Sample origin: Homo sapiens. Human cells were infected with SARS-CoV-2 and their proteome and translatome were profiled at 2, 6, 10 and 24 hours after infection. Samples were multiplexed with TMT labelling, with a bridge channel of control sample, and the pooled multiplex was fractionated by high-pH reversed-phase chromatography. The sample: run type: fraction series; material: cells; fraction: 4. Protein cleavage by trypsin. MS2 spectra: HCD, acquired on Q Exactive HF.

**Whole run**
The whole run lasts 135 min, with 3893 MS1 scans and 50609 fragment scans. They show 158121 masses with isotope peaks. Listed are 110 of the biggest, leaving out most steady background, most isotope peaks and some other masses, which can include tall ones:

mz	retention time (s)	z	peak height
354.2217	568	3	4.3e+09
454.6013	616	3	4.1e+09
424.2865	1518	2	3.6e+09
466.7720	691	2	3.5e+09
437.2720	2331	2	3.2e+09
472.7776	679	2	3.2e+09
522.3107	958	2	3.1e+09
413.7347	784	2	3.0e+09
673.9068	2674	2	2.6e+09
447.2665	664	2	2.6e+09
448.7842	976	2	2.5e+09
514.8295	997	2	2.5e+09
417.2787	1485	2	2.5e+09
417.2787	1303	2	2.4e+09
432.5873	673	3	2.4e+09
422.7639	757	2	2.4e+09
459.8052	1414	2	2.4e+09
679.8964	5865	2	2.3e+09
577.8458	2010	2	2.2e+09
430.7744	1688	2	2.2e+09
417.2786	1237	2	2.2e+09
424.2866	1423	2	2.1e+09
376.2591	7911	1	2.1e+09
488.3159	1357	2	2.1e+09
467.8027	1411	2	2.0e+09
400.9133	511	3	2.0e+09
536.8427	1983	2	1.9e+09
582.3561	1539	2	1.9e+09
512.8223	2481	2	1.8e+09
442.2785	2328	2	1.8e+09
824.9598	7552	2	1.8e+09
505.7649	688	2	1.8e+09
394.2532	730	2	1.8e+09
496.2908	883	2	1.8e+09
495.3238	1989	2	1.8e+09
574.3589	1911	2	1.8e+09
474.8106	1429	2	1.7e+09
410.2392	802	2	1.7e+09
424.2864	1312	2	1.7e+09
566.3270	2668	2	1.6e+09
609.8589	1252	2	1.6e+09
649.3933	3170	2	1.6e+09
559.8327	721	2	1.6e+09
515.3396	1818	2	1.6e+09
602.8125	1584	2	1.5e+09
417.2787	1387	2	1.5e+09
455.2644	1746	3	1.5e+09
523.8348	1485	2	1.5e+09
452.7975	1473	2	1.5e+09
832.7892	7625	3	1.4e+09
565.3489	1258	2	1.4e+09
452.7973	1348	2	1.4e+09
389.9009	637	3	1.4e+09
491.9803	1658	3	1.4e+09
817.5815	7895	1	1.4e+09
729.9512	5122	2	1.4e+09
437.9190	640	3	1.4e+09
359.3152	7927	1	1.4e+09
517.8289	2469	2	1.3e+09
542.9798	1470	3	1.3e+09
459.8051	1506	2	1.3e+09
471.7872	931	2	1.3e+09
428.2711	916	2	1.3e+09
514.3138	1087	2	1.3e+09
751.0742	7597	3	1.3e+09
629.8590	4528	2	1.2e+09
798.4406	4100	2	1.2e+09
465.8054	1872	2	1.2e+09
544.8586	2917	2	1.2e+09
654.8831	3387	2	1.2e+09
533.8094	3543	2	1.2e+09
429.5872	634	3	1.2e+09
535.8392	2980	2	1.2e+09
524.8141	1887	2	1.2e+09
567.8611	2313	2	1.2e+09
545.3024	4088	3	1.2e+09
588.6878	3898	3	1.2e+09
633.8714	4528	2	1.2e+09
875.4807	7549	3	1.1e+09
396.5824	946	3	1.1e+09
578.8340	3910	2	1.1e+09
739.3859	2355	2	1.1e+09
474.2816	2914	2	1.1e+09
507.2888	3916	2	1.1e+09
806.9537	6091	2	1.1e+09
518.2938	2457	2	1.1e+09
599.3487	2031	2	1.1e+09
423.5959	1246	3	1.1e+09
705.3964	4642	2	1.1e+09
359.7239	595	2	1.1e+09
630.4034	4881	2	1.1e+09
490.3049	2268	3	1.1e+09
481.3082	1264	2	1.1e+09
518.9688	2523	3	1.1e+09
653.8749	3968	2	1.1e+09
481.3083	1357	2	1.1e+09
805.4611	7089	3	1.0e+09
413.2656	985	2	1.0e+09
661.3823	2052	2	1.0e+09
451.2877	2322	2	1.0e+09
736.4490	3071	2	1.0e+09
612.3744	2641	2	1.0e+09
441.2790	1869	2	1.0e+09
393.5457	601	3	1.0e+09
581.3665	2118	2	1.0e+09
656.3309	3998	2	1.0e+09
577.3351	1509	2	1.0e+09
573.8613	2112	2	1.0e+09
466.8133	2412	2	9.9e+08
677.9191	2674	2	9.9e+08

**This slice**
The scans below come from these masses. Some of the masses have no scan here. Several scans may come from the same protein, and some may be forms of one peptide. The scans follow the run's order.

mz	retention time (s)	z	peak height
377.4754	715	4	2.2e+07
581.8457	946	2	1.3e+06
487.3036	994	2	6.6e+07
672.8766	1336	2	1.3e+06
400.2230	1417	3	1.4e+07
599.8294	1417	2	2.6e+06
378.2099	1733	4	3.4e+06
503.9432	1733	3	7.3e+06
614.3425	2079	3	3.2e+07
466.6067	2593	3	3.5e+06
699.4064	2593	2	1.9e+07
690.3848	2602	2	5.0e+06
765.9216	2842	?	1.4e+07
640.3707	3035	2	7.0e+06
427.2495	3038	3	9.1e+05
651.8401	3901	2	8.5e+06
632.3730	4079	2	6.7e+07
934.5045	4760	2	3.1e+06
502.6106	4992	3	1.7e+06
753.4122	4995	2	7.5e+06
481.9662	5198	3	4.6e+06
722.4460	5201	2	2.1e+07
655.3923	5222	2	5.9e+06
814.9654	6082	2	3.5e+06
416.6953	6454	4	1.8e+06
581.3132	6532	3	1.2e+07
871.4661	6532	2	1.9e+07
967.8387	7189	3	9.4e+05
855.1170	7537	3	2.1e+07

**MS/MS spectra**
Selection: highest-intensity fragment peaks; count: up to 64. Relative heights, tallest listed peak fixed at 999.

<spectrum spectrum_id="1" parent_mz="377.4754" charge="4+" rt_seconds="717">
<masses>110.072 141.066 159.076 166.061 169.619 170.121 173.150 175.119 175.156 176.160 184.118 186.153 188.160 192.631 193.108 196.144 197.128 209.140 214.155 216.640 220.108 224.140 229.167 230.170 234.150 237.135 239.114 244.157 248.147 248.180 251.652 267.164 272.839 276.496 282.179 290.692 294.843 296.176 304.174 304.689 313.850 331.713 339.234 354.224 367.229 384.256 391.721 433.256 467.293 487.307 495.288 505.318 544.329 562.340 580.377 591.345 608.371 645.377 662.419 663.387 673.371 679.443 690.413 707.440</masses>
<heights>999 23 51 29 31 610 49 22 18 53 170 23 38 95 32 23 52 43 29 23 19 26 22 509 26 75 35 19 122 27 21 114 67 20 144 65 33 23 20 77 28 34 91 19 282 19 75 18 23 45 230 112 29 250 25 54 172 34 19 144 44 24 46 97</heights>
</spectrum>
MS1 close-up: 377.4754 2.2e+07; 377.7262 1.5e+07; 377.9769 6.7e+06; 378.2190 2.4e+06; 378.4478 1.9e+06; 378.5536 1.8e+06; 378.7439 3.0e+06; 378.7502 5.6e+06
Putative peptide: [+229.1629]-HQLVHTGEK[+229.1629]
Probability correct: 0.90
Close rivals: n/a
Fragment ions: [(110.072, "immonium H"), (230.170, "cleaved tag"), (367.229, "b1"), (562.340, "y3"), (495.288, "b2"), (608.371, "b3"), (184.118, "b1^2"), (663.387, "y4"), (248.147, "b2^2"), (505.318, "y2"), (707.440, "b4"), (339.234, "a1"), (304.689, "b3^2"), (391.721, "y5-18^2"), (237.135, "VH internal"), (591.345, "b3-17"), (159.076, "TG internal"), (690.413, "b4-17"), (487.307, "y2-18"), (209.140, "VH-28 internal"), (239.114, "HT internal"), (645.377, "y4-18"), (544.329, "y3-18"), (580.377, "a3"), (679.443, "a4"), (467.293, "a2"), (141.066, "TG-18 internal"), (296.176, "b3-17^2"), (244.157, "y2-18^2"), (354.224, "b4^2")]

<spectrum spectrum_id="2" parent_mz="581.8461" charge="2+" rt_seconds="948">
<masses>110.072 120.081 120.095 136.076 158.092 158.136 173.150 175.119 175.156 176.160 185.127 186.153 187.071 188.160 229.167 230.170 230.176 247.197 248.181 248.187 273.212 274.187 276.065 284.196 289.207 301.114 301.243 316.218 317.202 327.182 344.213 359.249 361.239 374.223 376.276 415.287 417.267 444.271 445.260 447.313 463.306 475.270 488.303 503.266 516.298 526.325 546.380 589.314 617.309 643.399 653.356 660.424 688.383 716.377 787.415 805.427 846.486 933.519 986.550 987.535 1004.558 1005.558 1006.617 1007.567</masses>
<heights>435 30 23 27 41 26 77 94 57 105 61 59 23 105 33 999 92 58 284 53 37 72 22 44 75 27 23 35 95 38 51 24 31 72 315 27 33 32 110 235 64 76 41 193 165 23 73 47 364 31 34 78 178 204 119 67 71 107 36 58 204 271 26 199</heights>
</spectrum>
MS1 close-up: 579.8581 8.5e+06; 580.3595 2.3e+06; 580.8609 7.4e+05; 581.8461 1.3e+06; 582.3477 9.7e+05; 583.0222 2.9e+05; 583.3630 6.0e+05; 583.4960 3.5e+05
Putative peptide: [+229.1629]-SGENVAK[+229.1629]
Probability correct: 0.99
Close rivals: n/a
Source protein: Small ribosomal subunit protein mS39 (PTCD3, Q96EY7)
Fragment ions: [(230.170, "cleaved tag"), (617.309, "b4"), (376.276, "y1"), (447.313, "y2"), (716.377, "b5"), (503.266, "b3"), (688.383, "a5"), (787.415, "b6"), (317.202, "b1"), (660.424, "y4"), (475.270, "a3"), (289.207, "a1"), (546.380, "y3"), (374.223, "b2"), (846.486, "y6"), (589.314, "a4"), (643.399, "y4-17"), (301.114, "GEN internal"), (359.249, "y1-17")]

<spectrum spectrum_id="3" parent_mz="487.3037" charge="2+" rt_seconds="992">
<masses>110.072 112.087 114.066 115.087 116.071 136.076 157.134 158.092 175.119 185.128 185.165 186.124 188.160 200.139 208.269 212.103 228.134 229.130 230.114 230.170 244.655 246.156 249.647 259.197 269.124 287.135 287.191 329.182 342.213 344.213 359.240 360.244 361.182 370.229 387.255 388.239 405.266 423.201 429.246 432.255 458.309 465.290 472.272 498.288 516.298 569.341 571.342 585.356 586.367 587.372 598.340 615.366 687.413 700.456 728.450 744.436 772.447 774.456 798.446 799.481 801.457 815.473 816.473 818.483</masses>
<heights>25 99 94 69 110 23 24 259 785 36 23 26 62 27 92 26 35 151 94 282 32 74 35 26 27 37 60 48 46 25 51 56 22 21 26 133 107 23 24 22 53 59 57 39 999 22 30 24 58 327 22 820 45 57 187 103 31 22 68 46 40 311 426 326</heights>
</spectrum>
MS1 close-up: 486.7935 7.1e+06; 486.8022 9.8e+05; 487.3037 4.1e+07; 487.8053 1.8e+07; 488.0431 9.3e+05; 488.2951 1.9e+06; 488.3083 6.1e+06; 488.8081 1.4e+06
Putative peptide: [+229.1629]-GTQVIAR
Probability correct: 0.99
Close rivals: n/a
Source protein: Polypeptide N-acetylgalactosaminyltransferase 3 (GALNT3, Q14435)
Fragment ions: [(516.298, "b3"), (615.366, "b4"), (175.119, "y1"), (587.372, "a4"), (230.170, "cleaved tag"), (158.092, "y1-17"), (728.450, "b5"), (229.130, "y2-17"), (388.239, "b2"), (112.087, "immonium R-17"), (230.114, "TQ internal"), (246.156, "y2"), (287.191, "b1"), (586.367, "y5"), (700.456, "a5"), (360.244, "a2"), (458.309, "y4"), (359.240, "y3"), (329.182, "TQV internal"), (799.481, "b6"), (342.213, "y3-17"), (687.413, "y6"), (498.288, "b3-18"), (185.128, "IA internal"), (228.134, "QV internal"), (200.139, "QV-28 internal"), (259.197, "a1"), (212.103, "TQ-18 internal"), (344.213, "y6^2"), (157.134, "IA-28 internal"), (598.340, "b4-17"), (569.341, "y5-17"), (370.229, "b2-18")]

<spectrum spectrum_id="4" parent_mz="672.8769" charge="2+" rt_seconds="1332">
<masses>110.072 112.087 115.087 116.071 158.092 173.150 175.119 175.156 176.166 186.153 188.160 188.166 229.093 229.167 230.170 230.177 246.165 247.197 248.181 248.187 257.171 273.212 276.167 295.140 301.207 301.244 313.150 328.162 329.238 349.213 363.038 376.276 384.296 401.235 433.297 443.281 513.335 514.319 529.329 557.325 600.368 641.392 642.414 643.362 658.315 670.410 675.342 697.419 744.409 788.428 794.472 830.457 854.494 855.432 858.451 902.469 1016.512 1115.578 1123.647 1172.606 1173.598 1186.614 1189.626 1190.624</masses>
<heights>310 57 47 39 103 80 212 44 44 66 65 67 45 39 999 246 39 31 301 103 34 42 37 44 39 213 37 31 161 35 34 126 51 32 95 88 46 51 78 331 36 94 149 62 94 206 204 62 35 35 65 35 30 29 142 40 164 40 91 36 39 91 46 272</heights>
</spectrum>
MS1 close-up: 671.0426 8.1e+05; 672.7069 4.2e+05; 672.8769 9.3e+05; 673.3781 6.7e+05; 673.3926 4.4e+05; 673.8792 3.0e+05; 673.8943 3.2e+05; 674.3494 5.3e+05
Putative peptide: [+229.1629]-VNNIPSQSTR
Probability correct: 0.99
Close rivals: n/a
Source protein: Breast cancer type 1 susceptibility protein (BRCA1, P38398)
Fragment ions: [(230.170, "cleaved tag"), (557.325, "b3"), (301.244, "a1"), (175.119, "y1"), (670.410, "b4"), (675.342, "y6"), (1016.512, "y9"), (329.238, "b1"), (642.414, "a4"), (158.092, "y1-17"), (658.315, "y6-17"), (443.281, "b2"), (529.329, "a3"), (112.087, "immonium R-17"), (295.140, "PSQ-18 internal"), (902.469, "y8"), (276.167, "y2"), (313.150, "PSQ internal"), (788.428, "y7"), (854.494, "b6")]

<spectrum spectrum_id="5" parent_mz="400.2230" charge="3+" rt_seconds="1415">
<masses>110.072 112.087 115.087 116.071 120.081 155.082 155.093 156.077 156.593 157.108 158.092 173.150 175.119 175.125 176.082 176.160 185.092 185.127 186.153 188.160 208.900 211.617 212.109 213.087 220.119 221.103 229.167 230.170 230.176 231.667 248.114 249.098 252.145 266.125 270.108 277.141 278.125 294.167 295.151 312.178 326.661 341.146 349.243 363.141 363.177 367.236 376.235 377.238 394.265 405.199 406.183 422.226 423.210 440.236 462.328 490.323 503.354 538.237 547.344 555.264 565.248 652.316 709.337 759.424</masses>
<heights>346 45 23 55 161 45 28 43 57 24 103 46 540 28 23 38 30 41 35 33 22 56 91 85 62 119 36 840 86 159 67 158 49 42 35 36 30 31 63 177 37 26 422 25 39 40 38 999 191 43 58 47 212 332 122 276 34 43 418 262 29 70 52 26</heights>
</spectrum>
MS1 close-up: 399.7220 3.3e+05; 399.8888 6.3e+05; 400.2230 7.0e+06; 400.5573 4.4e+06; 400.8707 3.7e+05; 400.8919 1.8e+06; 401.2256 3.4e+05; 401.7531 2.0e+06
Putative peptide: [+229.1629]-FIGPDQHR
Probability correct: 0.99
Close rivals: n/a
Source protein: Small ribosomal subunit protein mS39 (PTCD3, Q96EY7)
Fragment ions: [(377.238, "b1"), (230.170, "cleaved tag"), (175.119, "y1"), (349.243, "a1"), (547.344, "b3"), (110.072, "immonium H"), (440.236, "y3"), (490.323, "b2"), (555.264, "y4"), (423.210, "y3-17"), (312.178, "y2"), (120.081, "immonium F"), (462.328, "a2"), (158.092, "y1-17"), (212.109, "y3-17^2"), (213.087, "PD internal"), (652.316, "y5"), (295.151, "y2-17"), (156.593, "y2^2"), (709.337, "y6"), (422.226, "y3-18"), (112.087, "immonium R-17"), (155.082, "GP internal"), (538.237, "y4-17"), (266.125, "QH internal"), (326.661, "y5^2"), (270.108, "GPD internal"), (294.167, "y2-18"), (185.092, "PD-28 internal"), (341.146, "PDQ internal"), (759.424, "b5"), (157.108, "y1-18")]

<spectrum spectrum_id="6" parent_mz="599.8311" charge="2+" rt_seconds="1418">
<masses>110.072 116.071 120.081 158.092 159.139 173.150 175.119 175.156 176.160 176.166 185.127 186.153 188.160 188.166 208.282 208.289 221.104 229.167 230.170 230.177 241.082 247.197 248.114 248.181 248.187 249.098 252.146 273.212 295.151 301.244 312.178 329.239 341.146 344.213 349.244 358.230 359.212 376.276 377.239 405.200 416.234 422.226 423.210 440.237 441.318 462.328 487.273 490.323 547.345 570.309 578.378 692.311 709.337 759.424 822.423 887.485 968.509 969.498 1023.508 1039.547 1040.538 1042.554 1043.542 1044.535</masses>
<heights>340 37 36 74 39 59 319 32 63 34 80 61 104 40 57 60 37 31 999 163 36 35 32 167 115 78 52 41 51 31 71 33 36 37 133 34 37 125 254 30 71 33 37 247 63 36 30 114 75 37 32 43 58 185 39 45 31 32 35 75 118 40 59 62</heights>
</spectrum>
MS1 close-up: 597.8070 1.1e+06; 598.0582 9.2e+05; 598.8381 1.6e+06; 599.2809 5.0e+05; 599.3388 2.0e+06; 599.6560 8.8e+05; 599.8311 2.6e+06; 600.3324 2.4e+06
Same neutral mass as scan 5, at another charge and at about the same time. Recurring here: scan 5's b1, b2, b3, b5, y1, y2, y3 and y6.
Putative peptide: [+229.1629]-FIGPDQHR
Probability correct: 0.99
Close rivals: n/a
Source protein: Small ribosomal subunit protein mS39 (PTCD3, Q96EY7)
Fragment ions: [(230.170, "cleaved tag"), (110.072, "immonium H"), (175.119, "y1"), (377.239, "b1"), (440.237, "y3"), (759.424, "b5"), (349.244, "a1"), (490.323, "b2"), (547.345, "b3"), (158.092, "y1-17"), (312.178, "y2"), (709.337, "y6"), (295.151, "y2-17"), (887.485, "b6"), (692.311, "y6-17"), (822.423, "y7"), (423.210, "y3-17"), (120.081, "immonium F"), (462.328, "a2"), (341.146, "PDQ internal"), (422.226, "y3-18")]

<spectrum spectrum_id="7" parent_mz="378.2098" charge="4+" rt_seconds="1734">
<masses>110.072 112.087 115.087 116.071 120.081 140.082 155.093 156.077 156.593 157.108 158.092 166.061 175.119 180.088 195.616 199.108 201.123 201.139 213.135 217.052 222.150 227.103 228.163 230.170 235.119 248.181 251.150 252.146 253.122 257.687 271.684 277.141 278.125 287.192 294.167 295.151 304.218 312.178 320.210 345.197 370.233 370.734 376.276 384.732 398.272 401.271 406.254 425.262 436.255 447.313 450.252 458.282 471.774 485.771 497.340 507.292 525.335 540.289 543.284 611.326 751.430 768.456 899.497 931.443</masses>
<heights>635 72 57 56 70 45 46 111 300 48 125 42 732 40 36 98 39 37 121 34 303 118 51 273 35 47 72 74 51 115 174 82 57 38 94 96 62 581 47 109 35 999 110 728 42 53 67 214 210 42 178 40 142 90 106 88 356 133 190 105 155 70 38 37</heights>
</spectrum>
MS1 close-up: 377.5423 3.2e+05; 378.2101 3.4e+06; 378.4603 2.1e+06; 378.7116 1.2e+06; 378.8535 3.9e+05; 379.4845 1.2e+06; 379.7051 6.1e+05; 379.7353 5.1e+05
Putative peptide: [+229.1629]-GRVPEMADLHR
Probability correct: 0.99
Close rivals: n/a
Source protein: Superkiller complex protein 2 (SKIC2, Q15477)
Fragment ions: [(175.119, "y1"), (384.732, "b5^2"), (110.072, "immonium H"), (312.178, "y2"), (525.335, "b3-17"), (222.150, "b2^2"), (156.593, "y2^2"), (230.170, "cleaved tag"), (425.262, "y3"), (543.284, "b8^2"), (450.252, "b6^2"), (271.684, "b3^2"), (751.430, "b5-17"), (540.289, "y4"), (158.092, "y1-17"), (213.135, "y3^2"), (227.103, "PE internal"), (611.326, "y5"), (199.108, "PE-28 internal"), (295.151, "y2-17"), (294.167, "y2-18"), (485.771, "b7^2"), (251.150, "LH internal"), (112.087, "immonium R-17"), (768.456, "b5"), (157.108, "y1-18"), (320.210, "b4^2"), (287.192, "b1"), (899.497, "b6")]

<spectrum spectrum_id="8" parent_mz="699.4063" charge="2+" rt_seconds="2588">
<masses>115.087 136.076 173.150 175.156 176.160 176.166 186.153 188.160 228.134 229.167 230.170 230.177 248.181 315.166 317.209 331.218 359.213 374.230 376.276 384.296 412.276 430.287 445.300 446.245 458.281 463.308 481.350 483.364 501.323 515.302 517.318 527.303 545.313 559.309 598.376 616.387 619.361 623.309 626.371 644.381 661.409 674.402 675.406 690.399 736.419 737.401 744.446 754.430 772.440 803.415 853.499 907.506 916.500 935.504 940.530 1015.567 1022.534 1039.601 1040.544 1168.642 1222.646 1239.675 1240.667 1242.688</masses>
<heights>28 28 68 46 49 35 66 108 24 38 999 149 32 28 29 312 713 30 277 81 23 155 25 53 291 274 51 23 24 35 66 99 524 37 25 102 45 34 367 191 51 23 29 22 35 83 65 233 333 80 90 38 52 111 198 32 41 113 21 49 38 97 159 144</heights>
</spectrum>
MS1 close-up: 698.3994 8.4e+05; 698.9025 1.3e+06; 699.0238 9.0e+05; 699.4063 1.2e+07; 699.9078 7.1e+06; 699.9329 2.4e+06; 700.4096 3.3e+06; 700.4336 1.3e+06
Putative peptide: [+229.1629]-EVSVQYSK[+229.1629]
Probability correct: 0.99
Close rivals: n/a
Source protein: Polypeptide N-acetylgalactosaminyltransferase 3 (GALNT3, Q14435)
Fragment ions: [(230.170, "cleaved tag"), (359.213, "b1"), (545.313, "b3"), (626.371, "y3"), (772.440, "b5"), (331.218, "a1"), (458.281, "b2"), (376.276, "y1"), (463.308, "y2"), (754.430, "y4"), (940.530, "y6"), (644.381, "b4"), (430.287, "a2"), (1039.601, "y7"), (935.504, "b6"), (616.387, "a4"), (527.303, "b3-18"), (853.499, "y5"), (737.401, "y4-17"), (517.318, "a3"), (744.446, "a5"), (1022.534, "b7"), (907.506, "a6"), (736.419, "y4-18"), (315.166, "SVQ internal"), (136.076, "immonium Y"), (445.300, "y2-18"), (228.134, "VQ internal"), (690.399, "prec-18^2")]

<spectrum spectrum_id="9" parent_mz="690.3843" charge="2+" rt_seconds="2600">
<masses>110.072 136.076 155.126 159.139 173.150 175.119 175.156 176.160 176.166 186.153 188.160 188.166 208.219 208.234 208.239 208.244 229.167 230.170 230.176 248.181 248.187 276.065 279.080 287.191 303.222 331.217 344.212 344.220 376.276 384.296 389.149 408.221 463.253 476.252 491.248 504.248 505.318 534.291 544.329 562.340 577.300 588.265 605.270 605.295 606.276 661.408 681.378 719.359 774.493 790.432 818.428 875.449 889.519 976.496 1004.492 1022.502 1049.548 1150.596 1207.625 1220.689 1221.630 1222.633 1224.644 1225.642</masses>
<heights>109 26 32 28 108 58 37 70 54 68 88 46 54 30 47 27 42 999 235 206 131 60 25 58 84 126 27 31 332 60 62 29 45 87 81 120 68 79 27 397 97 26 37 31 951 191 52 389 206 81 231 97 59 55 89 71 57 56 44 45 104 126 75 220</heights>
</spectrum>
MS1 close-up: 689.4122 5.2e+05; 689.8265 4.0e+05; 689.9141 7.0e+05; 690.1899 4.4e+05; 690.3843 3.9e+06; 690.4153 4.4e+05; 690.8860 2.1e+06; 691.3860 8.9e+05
Putative peptide: [+229.1629]-TC[+57.0215]DLVGEK[+229.1629]
Probability correct: 0.99
Close rivals: n/a
Source protein: Cation-dependent mannose-6-phosphate receptor (M6PR, P20645)
Fragment ions: [(230.170, "cleaved tag"), (606.276, "b3"), (562.340, "y3"), (719.359, "b4"), (376.276, "y1"), (818.428, "b5"), (774.493, "y5"), (661.408, "y4"), (331.217, "b1"), (875.449, "b6"), (1004.492, "b7"), (303.222, "a1"), (790.432, "a5"), (491.248, "b2"), (505.318, "y2"), (389.149, "C[+57.0215]DL internal"), (276.065, "C[+57.0215]D internal"), (889.519, "y6"), (1049.548, "y7"), (976.496, "a7"), (681.378, "prec-18^2"), (463.253, "a2"), (544.329, "y3-18"), (588.265, "b3-18")]

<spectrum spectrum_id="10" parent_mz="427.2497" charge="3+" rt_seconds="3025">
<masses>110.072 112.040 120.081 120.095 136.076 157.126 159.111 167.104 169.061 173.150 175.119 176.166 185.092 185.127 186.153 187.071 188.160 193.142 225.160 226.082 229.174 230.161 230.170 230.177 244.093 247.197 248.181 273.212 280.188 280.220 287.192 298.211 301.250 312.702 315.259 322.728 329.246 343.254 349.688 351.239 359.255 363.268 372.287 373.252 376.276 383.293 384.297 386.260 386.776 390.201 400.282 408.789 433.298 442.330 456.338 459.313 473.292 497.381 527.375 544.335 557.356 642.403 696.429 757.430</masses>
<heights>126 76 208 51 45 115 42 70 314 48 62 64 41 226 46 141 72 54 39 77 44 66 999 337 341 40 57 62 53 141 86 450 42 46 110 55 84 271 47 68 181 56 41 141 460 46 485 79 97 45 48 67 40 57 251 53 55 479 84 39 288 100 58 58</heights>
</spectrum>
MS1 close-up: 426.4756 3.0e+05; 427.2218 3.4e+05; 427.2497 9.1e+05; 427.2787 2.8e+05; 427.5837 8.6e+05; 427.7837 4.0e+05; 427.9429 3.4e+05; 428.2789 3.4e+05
Putative peptide: [+229.1629]-LLADDM[+15.9949]K[+229.1629]
Probability correct: 0.99
Close rivals: n/a
Source protein: Long-chain-fatty-acid--CoA ligase 5 (ACSL5, Q9ULC5)
Fragment ions: [(230.170, "cleaved tag"), (376.276, "y1"), (343.254, "b1"), (456.338, "b2"), (315.259, "a1"), (642.403, "b4"), (527.375, "b3"), (757.430, "b5"), (459.313, "y2-64")]

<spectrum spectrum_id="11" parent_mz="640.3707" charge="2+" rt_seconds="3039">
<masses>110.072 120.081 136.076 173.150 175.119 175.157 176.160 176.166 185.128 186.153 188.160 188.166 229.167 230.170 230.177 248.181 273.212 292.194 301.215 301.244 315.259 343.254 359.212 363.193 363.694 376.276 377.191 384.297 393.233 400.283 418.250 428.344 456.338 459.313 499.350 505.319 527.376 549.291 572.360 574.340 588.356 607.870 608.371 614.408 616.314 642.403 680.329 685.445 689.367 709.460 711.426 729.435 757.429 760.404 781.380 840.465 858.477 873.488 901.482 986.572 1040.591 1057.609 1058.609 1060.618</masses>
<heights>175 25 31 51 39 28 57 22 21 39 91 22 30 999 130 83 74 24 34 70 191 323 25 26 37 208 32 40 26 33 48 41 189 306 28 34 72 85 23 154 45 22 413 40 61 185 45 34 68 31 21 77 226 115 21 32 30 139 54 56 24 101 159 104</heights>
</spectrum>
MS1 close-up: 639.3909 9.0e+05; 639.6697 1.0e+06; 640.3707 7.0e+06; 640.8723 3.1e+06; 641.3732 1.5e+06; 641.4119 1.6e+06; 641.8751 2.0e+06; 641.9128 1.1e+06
The same neutral mass as scan 10, in a different charge state and at about the same time. Shared peaks include scan 10's b1, b2, b3, b4, b5 and y1.
Putative peptide: [+229.1629]-LLADDM[+15.9949]K[+229.1629]
Probability correct: 0.99
Close rivals: n/a
Source protein: Long-chain-fatty-acid--CoA ligase 5 (ACSL5, Q9ULC5)
Fragment ions: [(230.170, "cleaved tag"), (608.371, "prec-64^2"), (343.254, "b1"), (459.313, "y2-64"), (757.429, "b5"), (376.276, "y1"), (315.259, "a1"), (456.338, "b2"), (642.403, "b4"), (574.340, "y3-64"), (873.488, "y6-64"), (760.404, "y5-64"), (729.435, "a5"), (527.376, "b3"), (689.367, "y4-64"), (428.344, "a2"), (614.408, "a4"), (840.465, "b6-64")]

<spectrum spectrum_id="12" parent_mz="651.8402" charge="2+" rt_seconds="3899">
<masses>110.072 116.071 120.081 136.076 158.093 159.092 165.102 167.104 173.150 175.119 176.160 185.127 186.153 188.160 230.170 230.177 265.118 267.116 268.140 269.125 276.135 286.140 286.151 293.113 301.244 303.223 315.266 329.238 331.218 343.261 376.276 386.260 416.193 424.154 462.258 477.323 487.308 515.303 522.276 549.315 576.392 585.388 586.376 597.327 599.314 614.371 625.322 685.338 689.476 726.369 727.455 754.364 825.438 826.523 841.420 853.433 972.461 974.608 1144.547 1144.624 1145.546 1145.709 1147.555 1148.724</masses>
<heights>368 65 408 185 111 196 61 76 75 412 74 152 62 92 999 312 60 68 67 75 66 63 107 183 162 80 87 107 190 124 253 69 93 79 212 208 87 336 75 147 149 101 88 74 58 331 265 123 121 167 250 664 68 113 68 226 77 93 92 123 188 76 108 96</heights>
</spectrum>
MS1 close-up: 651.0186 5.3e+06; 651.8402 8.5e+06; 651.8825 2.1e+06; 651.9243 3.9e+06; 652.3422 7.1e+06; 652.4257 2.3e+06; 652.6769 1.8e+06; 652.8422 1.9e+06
Putative peptide: [+229.1629]-TMYEVFQR
Probability correct: 0.99
Close rivals: n/a
Source protein: Long-chain-fatty-acid--CoA ligase 5 (ACSL5, Q9ULC5)
Fragment ions: [(230.170, "cleaved tag"), (754.364, "b4"), (175.119, "y1"), (120.081, "immonium F"), (625.322, "b3"), (853.433, "b5"), (462.258, "b2"), (331.218, "b1"), (136.076, "immonium Y"), (726.369, "a4"), (549.315, "y4"), (158.093, "y1-17"), (286.151, "y2-17"), (303.223, "a1"), (424.154, "MYE internal"), (972.461, "y7"), (597.327, "a3"), (841.420, "y6"), (825.438, "a5")]

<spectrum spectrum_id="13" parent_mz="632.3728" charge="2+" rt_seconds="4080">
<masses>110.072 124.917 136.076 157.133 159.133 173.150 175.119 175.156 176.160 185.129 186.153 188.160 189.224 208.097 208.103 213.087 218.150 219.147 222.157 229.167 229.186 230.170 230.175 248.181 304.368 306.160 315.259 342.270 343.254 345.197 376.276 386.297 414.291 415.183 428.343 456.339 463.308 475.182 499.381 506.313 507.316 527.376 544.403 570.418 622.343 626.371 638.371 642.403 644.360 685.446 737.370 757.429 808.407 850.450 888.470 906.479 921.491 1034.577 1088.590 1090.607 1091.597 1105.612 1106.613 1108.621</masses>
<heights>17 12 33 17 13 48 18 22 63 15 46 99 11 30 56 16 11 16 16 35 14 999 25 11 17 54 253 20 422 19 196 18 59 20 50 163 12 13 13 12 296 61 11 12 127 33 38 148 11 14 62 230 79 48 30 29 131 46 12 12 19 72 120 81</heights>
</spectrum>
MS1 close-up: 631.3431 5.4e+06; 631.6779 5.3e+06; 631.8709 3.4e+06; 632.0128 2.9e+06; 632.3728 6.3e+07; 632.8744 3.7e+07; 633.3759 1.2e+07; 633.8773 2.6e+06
Compared with scan 11, this peptide measures about 16.00 Da lighter. Shared peaks include that scan's b1, b2, b3, b4, b5 and y1.
Putative peptide: [+229.1629]-LLADDMK[+229.1629]
Probability correct: 0.99
Close rivals: n/a
Source protein: Long-chain-fatty-acid--CoA ligase 5 (ACSL5, Q9ULC5)
Fragment ions: [(230.170, "cleaved tag"), (343.254, "b1"), (507.316, "y2"), (315.259, "a1"), (757.429, "b5"), (376.276, "y1"), (456.339, "b2"), (642.403, "b4"), (921.491, "y6"), (622.343, "y3"), (808.407, "y5"), (737.370, "y4"), (527.376, "b3"), (428.343, "a2"), (888.470, "b6"), (415.183, "LADD internal"), (157.133, "LA-28 internal"), (185.129, "LA internal"), (499.381, "a3")]

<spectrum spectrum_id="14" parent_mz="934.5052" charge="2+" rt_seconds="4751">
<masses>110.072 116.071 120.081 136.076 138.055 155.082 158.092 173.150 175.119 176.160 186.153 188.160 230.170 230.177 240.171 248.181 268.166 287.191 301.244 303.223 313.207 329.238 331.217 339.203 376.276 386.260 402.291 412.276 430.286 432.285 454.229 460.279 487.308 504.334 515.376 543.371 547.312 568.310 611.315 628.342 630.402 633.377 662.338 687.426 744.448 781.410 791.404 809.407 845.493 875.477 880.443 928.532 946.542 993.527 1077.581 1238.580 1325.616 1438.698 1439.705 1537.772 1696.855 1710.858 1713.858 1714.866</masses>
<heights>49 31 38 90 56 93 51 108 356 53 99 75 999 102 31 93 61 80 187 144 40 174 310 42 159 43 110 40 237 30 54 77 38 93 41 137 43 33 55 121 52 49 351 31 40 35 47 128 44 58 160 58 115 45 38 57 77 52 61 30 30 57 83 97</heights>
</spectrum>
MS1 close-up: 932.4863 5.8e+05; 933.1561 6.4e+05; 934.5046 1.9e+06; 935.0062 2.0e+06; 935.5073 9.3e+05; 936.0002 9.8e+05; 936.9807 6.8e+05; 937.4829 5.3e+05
Putative peptide: [+229.1629]-VMSDFAINQEQK[+229.1629]
Probability correct: 0.99
Close rivals: n/a
Source protein: Small ribosomal subunit protein mS39 (PTCD3, Q96EY7)
Fragment ions: [(230.170, "cleaved tag"), (662.338, "b4"), (301.244, "a1"), (329.238, "b1"), (880.443, "b6"), (376.276, "y1"), (809.407, "b5"), (504.334, "y2"), (460.279, "b2"), (875.477, "y5"), (633.377, "y3"), (993.527, "b7"), (547.312, "b3"), (120.081, "immonium F"), (487.308, "y2-17"), (781.410, "a5"), (432.285, "a2")]

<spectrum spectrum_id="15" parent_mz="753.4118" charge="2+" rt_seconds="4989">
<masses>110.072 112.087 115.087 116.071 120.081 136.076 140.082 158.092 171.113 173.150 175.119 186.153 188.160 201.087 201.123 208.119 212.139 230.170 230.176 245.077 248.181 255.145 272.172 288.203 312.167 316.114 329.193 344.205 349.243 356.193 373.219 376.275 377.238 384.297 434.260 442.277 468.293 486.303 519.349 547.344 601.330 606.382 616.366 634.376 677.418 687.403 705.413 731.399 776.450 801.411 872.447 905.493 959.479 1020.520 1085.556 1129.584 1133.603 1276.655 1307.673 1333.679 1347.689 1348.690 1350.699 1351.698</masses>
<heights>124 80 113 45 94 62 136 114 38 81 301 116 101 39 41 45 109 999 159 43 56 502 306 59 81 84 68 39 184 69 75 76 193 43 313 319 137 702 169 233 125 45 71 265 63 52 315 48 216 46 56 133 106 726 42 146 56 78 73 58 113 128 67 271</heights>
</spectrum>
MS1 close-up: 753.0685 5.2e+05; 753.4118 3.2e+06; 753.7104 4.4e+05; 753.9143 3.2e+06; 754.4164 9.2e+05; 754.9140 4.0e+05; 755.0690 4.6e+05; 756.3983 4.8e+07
Putative peptide: [+229.1629]-FGLSAAEDITPR
Probability correct: 0.99
Close rivals: n/a
Source protein: Protein PAXX (PAXX, Q9BUH6)
Fragment ions: [(230.170, "cleaved tag"), (1020.520, "b8"), (486.303, "y4"), (255.145, "y2-17"), (705.413, "b5"), (434.260, "b2"), (272.172, "y2"), (175.119, "y1"), (634.376, "b4"), (547.344, "b3"), (776.450, "b6"), (377.238, "b1"), (349.243, "a1"), (519.349, "a3"), (1129.584, "y11"), (468.293, "y4-18"), (905.493, "b7"), (601.330, "y5"), (158.092, "y1-17"), (959.479, "y9"), (120.081, "immonium F"), (316.114, "AED internal"), (112.087, "immonium R-17"), (373.219, "y3"), (616.366, "b4-18"), (356.193, "y3-17"), (677.418, "a5"), (1133.603, "b9"), (872.447, "y8"), (687.403, "b5-18"), (801.411, "y7"), (606.382, "a4"), (245.077, "ED internal"), (201.123, "LS internal"), (201.087, "AE internal"), (171.113, "GL internal")]

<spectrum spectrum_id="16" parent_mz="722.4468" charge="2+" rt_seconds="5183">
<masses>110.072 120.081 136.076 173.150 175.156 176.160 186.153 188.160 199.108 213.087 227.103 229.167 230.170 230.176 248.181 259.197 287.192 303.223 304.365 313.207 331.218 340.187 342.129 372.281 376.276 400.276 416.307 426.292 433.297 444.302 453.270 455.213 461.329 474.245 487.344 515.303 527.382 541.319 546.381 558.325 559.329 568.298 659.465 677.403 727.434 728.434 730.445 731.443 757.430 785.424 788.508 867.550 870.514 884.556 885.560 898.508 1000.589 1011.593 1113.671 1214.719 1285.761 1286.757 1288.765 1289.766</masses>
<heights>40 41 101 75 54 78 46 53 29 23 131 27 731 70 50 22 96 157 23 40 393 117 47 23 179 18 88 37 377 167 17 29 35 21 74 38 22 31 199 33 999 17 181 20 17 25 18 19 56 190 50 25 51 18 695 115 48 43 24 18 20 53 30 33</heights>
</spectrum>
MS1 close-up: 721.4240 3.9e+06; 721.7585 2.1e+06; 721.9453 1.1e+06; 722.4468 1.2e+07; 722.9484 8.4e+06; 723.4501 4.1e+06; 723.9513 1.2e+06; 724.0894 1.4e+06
Putative peptide: [+229.1629]-TIDPELLGK[+229.1629]
Probability correct: 0.99
Close rivals: n/a
Source protein: N-acetylglucosamine-6-sulfatase (GNS, P15586)
Fragment ions: [(559.329, "b3"), (230.170, "cleaved tag"), (885.560, "y6"), (331.218, "b1"), (433.297, "y2"), (546.381, "y3"), (785.424, "b5"), (659.465, "y4"), (376.276, "y1"), (444.302, "b2"), (303.223, "a1"), (227.103, "PE internal"), (340.187, "PEL internal"), (898.508, "b6"), (416.307, "a2"), (757.430, "a5"), (870.514, "a6"), (788.508, "y5"), (1000.589, "y7"), (342.129, "DPE internal"), (1011.593, "b7"), (426.292, "b2-18"), (541.319, "b3-18"), (199.108, "PE-28 internal"), (455.213, "IDPE internal"), (867.550, "y6-18"), (1113.671, "y8"), (213.087, "DP internal"), (453.270, "PELL internal")]

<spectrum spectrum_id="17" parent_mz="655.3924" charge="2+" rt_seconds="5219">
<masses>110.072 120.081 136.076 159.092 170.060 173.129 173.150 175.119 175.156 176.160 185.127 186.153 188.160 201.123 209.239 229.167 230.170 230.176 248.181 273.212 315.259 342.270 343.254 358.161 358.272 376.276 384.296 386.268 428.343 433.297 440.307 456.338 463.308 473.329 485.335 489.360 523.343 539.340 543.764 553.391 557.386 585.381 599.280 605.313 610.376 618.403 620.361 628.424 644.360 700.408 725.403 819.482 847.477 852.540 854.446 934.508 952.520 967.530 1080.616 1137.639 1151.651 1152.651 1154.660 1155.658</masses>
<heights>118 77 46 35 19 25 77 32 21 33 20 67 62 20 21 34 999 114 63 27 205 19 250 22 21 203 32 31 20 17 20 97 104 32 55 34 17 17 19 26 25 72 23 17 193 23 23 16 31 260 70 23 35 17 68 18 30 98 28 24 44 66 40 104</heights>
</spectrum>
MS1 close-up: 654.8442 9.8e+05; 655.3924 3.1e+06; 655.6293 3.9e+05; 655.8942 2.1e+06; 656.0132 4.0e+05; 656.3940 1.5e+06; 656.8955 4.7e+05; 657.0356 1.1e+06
Putative peptide: [+229.1629]-ILEDFSK[+229.1629]
Probability correct: 0.99
Close rivals: n/a
Source protein: Superkiller complex protein 2 (SKIC2, Q15477)
Fragment ions: [(230.170, "cleaved tag"), (700.408, "b4"), (343.254, "b1"), (315.259, "a1"), (376.276, "y1"), (610.376, "y3"), (463.308, "y2"), (967.530, "y6"), (456.338, "b2"), (120.081, "immonium F"), (585.381, "b3"), (725.403, "y4"), (854.446, "y5"), (847.477, "b5"), (557.386, "a3"), (819.482, "a5"), (358.161, "LED internal"), (428.343, "a2"), (934.508, "b6")]

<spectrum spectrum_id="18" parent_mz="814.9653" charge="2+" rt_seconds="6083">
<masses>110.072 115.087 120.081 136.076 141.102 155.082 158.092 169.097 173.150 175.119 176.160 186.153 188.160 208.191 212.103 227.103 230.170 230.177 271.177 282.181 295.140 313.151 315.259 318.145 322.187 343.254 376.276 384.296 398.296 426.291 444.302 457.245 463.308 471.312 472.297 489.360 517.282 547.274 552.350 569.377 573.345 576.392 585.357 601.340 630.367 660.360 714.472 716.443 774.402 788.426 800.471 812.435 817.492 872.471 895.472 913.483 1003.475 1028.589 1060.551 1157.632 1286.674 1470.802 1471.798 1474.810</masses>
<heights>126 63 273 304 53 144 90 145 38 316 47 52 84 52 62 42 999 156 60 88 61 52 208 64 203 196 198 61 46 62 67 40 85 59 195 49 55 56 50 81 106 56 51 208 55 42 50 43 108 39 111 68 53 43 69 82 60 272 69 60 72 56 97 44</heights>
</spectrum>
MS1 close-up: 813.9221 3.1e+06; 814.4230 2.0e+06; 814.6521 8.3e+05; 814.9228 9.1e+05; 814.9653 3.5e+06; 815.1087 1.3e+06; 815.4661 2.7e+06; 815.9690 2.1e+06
Putative peptide: [+229.1629]-IQ[+0.9840]EPNTFPAILR
Probability correct: 0.99
Close rivals: n/a
Source protein: N-acetylglucosamine-6-sulfatase (GNS, P15586)
Fragment ions: [(230.170, "cleaved tag"), (175.119, "y1"), (120.081, "immonium F"), (1028.589, "y9"), (601.340, "b3"), (315.259, "a1"), (343.254, "b1"), (472.297, "b2"), (800.471, "y7-17"), (573.345, "a3"), (158.092, "y1-17"), (282.181, "PAI internal"), (913.483, "b6"), (569.377, "y5"), (1286.674, "y11"), (1060.551, "b7"), (895.472, "b6-18"), (812.435, "b5"), (444.302, "a2"), (295.140, "PNT-18 internal"), (271.177, "y2-17"), (1157.632, "y10"), (817.492, "y7"), (313.151, "PNT internal"), (552.350, "y5-17"), (716.443, "y6")]

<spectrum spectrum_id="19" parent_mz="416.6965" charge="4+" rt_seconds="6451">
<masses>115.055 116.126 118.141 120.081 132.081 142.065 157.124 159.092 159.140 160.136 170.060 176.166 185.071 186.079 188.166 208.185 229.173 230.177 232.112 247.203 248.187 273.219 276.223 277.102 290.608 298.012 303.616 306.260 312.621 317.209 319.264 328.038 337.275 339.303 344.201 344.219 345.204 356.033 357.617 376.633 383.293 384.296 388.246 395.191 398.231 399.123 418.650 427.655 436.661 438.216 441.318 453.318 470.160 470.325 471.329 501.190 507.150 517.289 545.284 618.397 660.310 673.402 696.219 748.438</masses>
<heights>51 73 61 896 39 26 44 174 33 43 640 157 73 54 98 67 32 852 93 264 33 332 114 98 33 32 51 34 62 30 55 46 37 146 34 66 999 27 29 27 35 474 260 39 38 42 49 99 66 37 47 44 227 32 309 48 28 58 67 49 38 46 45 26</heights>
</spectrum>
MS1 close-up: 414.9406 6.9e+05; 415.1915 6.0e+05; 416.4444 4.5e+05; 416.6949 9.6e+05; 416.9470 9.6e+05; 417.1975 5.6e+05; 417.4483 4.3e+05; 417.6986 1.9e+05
Putative peptide: none found

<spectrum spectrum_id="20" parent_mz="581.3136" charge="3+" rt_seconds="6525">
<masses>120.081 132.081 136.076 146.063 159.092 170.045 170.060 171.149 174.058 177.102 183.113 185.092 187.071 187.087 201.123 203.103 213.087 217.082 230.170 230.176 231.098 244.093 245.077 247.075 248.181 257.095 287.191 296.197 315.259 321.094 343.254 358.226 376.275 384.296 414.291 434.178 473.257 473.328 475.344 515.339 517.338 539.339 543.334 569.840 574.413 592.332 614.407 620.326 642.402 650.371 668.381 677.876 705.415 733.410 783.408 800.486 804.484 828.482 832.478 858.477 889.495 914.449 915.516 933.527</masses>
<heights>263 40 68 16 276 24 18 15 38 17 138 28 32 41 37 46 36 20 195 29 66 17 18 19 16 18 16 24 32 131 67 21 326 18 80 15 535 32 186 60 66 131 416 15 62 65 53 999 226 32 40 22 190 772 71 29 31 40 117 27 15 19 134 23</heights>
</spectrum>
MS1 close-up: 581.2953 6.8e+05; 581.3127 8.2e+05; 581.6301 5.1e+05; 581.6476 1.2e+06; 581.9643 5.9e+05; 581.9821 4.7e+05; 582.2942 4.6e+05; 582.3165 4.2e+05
Putative peptide: [+229.1629]-LAEVWMDEYK[+229.1629]
Probability correct: 0.99
Close rivals: n/a
Source protein: Polypeptide N-acetylgalactosaminyltransferase 3 (GALNT3, Q14435)
Fragment ions: [(543.334, "b3"), (376.275, "y1"), (159.092, "immonium W"), (642.402, "b4"), (230.170, "cleaved tag"), (539.339, "y2"), (414.291, "b2"), (783.408, "y4"), (136.076, "immonium Y"), (343.254, "b1"), (515.339, "a3"), (614.407, "a4"), (828.482, "b5"), (668.381, "y3"), (650.371, "y3-18"), (315.259, "a1"), (800.486, "a5"), (914.449, "y5")]

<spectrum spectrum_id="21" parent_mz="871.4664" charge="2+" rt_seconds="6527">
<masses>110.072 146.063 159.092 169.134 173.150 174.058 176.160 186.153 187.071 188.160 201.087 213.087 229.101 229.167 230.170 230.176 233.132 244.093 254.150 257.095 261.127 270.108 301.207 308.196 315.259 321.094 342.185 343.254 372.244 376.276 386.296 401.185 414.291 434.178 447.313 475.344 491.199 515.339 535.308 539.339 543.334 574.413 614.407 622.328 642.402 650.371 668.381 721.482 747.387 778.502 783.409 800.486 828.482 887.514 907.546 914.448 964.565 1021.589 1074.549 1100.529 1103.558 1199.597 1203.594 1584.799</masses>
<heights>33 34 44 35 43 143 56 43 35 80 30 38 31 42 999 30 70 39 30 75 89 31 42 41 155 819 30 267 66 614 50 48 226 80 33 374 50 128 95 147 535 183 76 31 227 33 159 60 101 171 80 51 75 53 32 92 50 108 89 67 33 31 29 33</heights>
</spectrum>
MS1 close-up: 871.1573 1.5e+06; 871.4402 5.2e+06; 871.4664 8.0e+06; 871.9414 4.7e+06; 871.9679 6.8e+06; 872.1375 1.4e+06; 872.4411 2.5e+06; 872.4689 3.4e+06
Same neutral mass as scan 20, at another charge and at about the same time. Shared peaks include scan 20's b3, b4, b5, y1, y2, y3, y4 and y5.
Putative peptide: [+229.1629]-LAEVWMDEYK[+229.1629]
Probability correct: 0.99
Close rivals: n/a
Source protein: Polypeptide N-acetylgalactosaminyltransferase 3 (GALNT3, Q14435)
Fragment ions: [(230.170, "cleaved tag"), (376.276, "y1"), (543.334, "b3"), (343.254, "b1"), (642.402, "b4"), (414.291, "b2"), (668.381, "y3"), (315.259, "a1"), (539.339, "y2"), (515.339, "a3"), (914.448, "y5"), (1074.549, "b7"), (783.409, "y4"), (614.407, "a4"), (828.482, "b5"), (1100.529, "y6"), (800.486, "a5"), (386.296, "a2"), (159.092, "immonium W"), (650.371, "y3-18"), (1199.597, "y7"), (1203.594, "b8")]

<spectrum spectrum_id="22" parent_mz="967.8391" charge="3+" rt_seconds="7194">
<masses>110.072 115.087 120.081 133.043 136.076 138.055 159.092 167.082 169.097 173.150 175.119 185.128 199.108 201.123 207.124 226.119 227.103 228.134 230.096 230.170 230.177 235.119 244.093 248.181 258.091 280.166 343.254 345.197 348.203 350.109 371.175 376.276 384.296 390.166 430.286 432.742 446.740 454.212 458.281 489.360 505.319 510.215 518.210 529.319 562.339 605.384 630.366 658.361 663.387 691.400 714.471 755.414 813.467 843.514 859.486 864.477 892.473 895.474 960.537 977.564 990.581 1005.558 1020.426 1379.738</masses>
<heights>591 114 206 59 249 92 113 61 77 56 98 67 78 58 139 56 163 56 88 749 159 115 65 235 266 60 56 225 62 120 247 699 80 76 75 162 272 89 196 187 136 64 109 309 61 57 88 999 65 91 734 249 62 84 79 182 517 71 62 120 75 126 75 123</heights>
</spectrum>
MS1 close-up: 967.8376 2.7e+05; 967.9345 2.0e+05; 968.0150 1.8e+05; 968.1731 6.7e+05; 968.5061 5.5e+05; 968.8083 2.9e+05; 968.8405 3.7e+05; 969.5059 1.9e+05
Putative peptide: [+229.1629]-DIAEPHIPC[+57.0215]LM[+15.9949]PEYFEPQIK[+229.1629]
Probability correct: 0.99
Close rivals: n/a
Source protein: Small ribosomal subunit protein mS39 (PTCD3, Q96EY7)
Fragment ions: [(658.361, "b4"), (230.170, "cleaved tag"), (714.471, "y4"), (376.276, "y1"), (110.072, "immonium H"), (892.473, "b6"), (529.319, "b3"), (446.740, "b6^2"), (258.091, "PC[+57.0215] internal"), (755.414, "b5"), (136.076, "immonium Y"), (371.175, "IPC[+57.0215] internal"), (345.197, "b1"), (120.081, "immonium F"), (458.281, "b2"), (489.360, "y2"), (864.477, "a6"), (227.103, "EP internal"), (207.124, "PH-28 internal"), (1005.558, "b7"), (1379.738, "y9"), (977.564, "a7"), (235.119, "PH internal"), (518.210, "PC[+57.0215]LM[+15.9949] internal"), (230.096, "PC[+57.0215]-28 internal"), (630.366, "a4"), (843.514, "y5"), (199.108, "EP-28 internal"), (390.166, "PEY internal"), (430.286, "a2"), (990.581, "y6"), (185.128, "IA internal"), (348.203, "PHI internal"), (133.043, "immonium C(cam)"), (226.119, "PQ internal")]

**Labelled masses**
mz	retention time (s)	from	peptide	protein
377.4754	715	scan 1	[+229.1629]-HQLVHTGEK[+229.1629]	-
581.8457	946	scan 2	[+229.1629]-SGENVAK[+229.1629]	PTCD3
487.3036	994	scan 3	[+229.1629]-GTQVIAR	GALNT3
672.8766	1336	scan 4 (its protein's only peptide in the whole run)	[+229.1629]-VNNIPSQSTR	BRCA1 (rests on one peptide)
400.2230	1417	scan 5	[+229.1629]-FIGPDQHR	PTCD3
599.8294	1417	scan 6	[+229.1629]-FIGPDQHR	PTCD3
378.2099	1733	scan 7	[+229.1629]-GRVPEMADLHR	SKIC2
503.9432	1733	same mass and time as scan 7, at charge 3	[+229.1629]-GRVPEMADLHR	SKIC2
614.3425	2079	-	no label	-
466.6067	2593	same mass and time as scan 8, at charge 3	[+229.1629]-EVSVQYSK[+229.1629]	GALNT3
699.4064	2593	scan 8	[+229.1629]-EVSVQYSK[+229.1629]	GALNT3
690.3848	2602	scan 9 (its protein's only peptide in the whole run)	[+229.1629]-TC[+57.0215]DLVGEK[+229.1629]	M6PR (rests on one peptide)
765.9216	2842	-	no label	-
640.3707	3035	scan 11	[+229.1629]-LLADDM[+15.9949]K[+229.1629]	ACSL5
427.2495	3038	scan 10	[+229.1629]-LLADDM[+15.9949]K[+229.1629]	ACSL5
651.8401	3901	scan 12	[+229.1629]-TMYEVFQR	ACSL5
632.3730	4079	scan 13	[+229.1629]-LLADDMK[+229.1629]	ACSL5
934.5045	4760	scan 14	[+229.1629]-VMSDFAINQEQK[+229.1629]	PTCD3
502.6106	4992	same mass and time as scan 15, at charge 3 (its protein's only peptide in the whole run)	[+229.1629]-FGLSAAEDITPR	PAXX (rests on one peptide)
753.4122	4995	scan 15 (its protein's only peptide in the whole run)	[+229.1629]-FGLSAAEDITPR	PAXX (rests on one peptide)
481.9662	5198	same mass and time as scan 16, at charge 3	[+229.1629]-TIDPELLGK[+229.1629]	GNS
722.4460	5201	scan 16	[+229.1629]-TIDPELLGK[+229.1629]	GNS
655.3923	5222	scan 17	[+229.1629]-ILEDFSK[+229.1629]	SKIC2
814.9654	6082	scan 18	[+229.1629]-IQ[+0.9840]EPNTFPAILR	GNS
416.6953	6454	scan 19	no label	-
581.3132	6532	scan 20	[+229.1629]-LAEVWMDEYK[+229.1629]	GALNT3
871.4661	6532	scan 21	[+229.1629]-LAEVWMDEYK[+229.1629]	GALNT3
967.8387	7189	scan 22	[+229.1629]-DIAEPHIPC[+57.0215]LM[+15.9949]PEYFEPQIK[+229.1629]	PTCD3
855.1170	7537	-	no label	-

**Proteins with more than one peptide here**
- Scans 2, 5, 6, 14 and 22: 4 peptides of Small ribosomal subunit protein mS39 (PTCD3, Q96EY7). These scans cover residues 112-118, 131-150, 447-454 and 649-660 of its 689 residues.
- Scans 3, 8, 20 and 21: 3 peptides of Polypeptide N-acetylgalactosaminyltransferase 3 (GALNT3, Q14435). These scans cover residues 40-47, 428-434 and 439-448 of its 633 residues.
- Scans 7 and 17: 2 peptides of Superkiller complex protein 2 (SKIC2, Q15477). These scans cover residues 721-731 and 940-946 of its 1246 residues.
- Scans 10, 11, 12 and 13: 2 peptides of Long-chain-fatty-acid--CoA ligase 5 (ACSL5, Q9ULC5). These scans cover residues 76-83 and 335-341 of its 683 residues.
- Scans 16 and 18: 2 peptides of N-acetylglucosamine-6-sulfatase (GNS, P15586). These scans cover residues 126-137 and 494-502 of its 552 residues.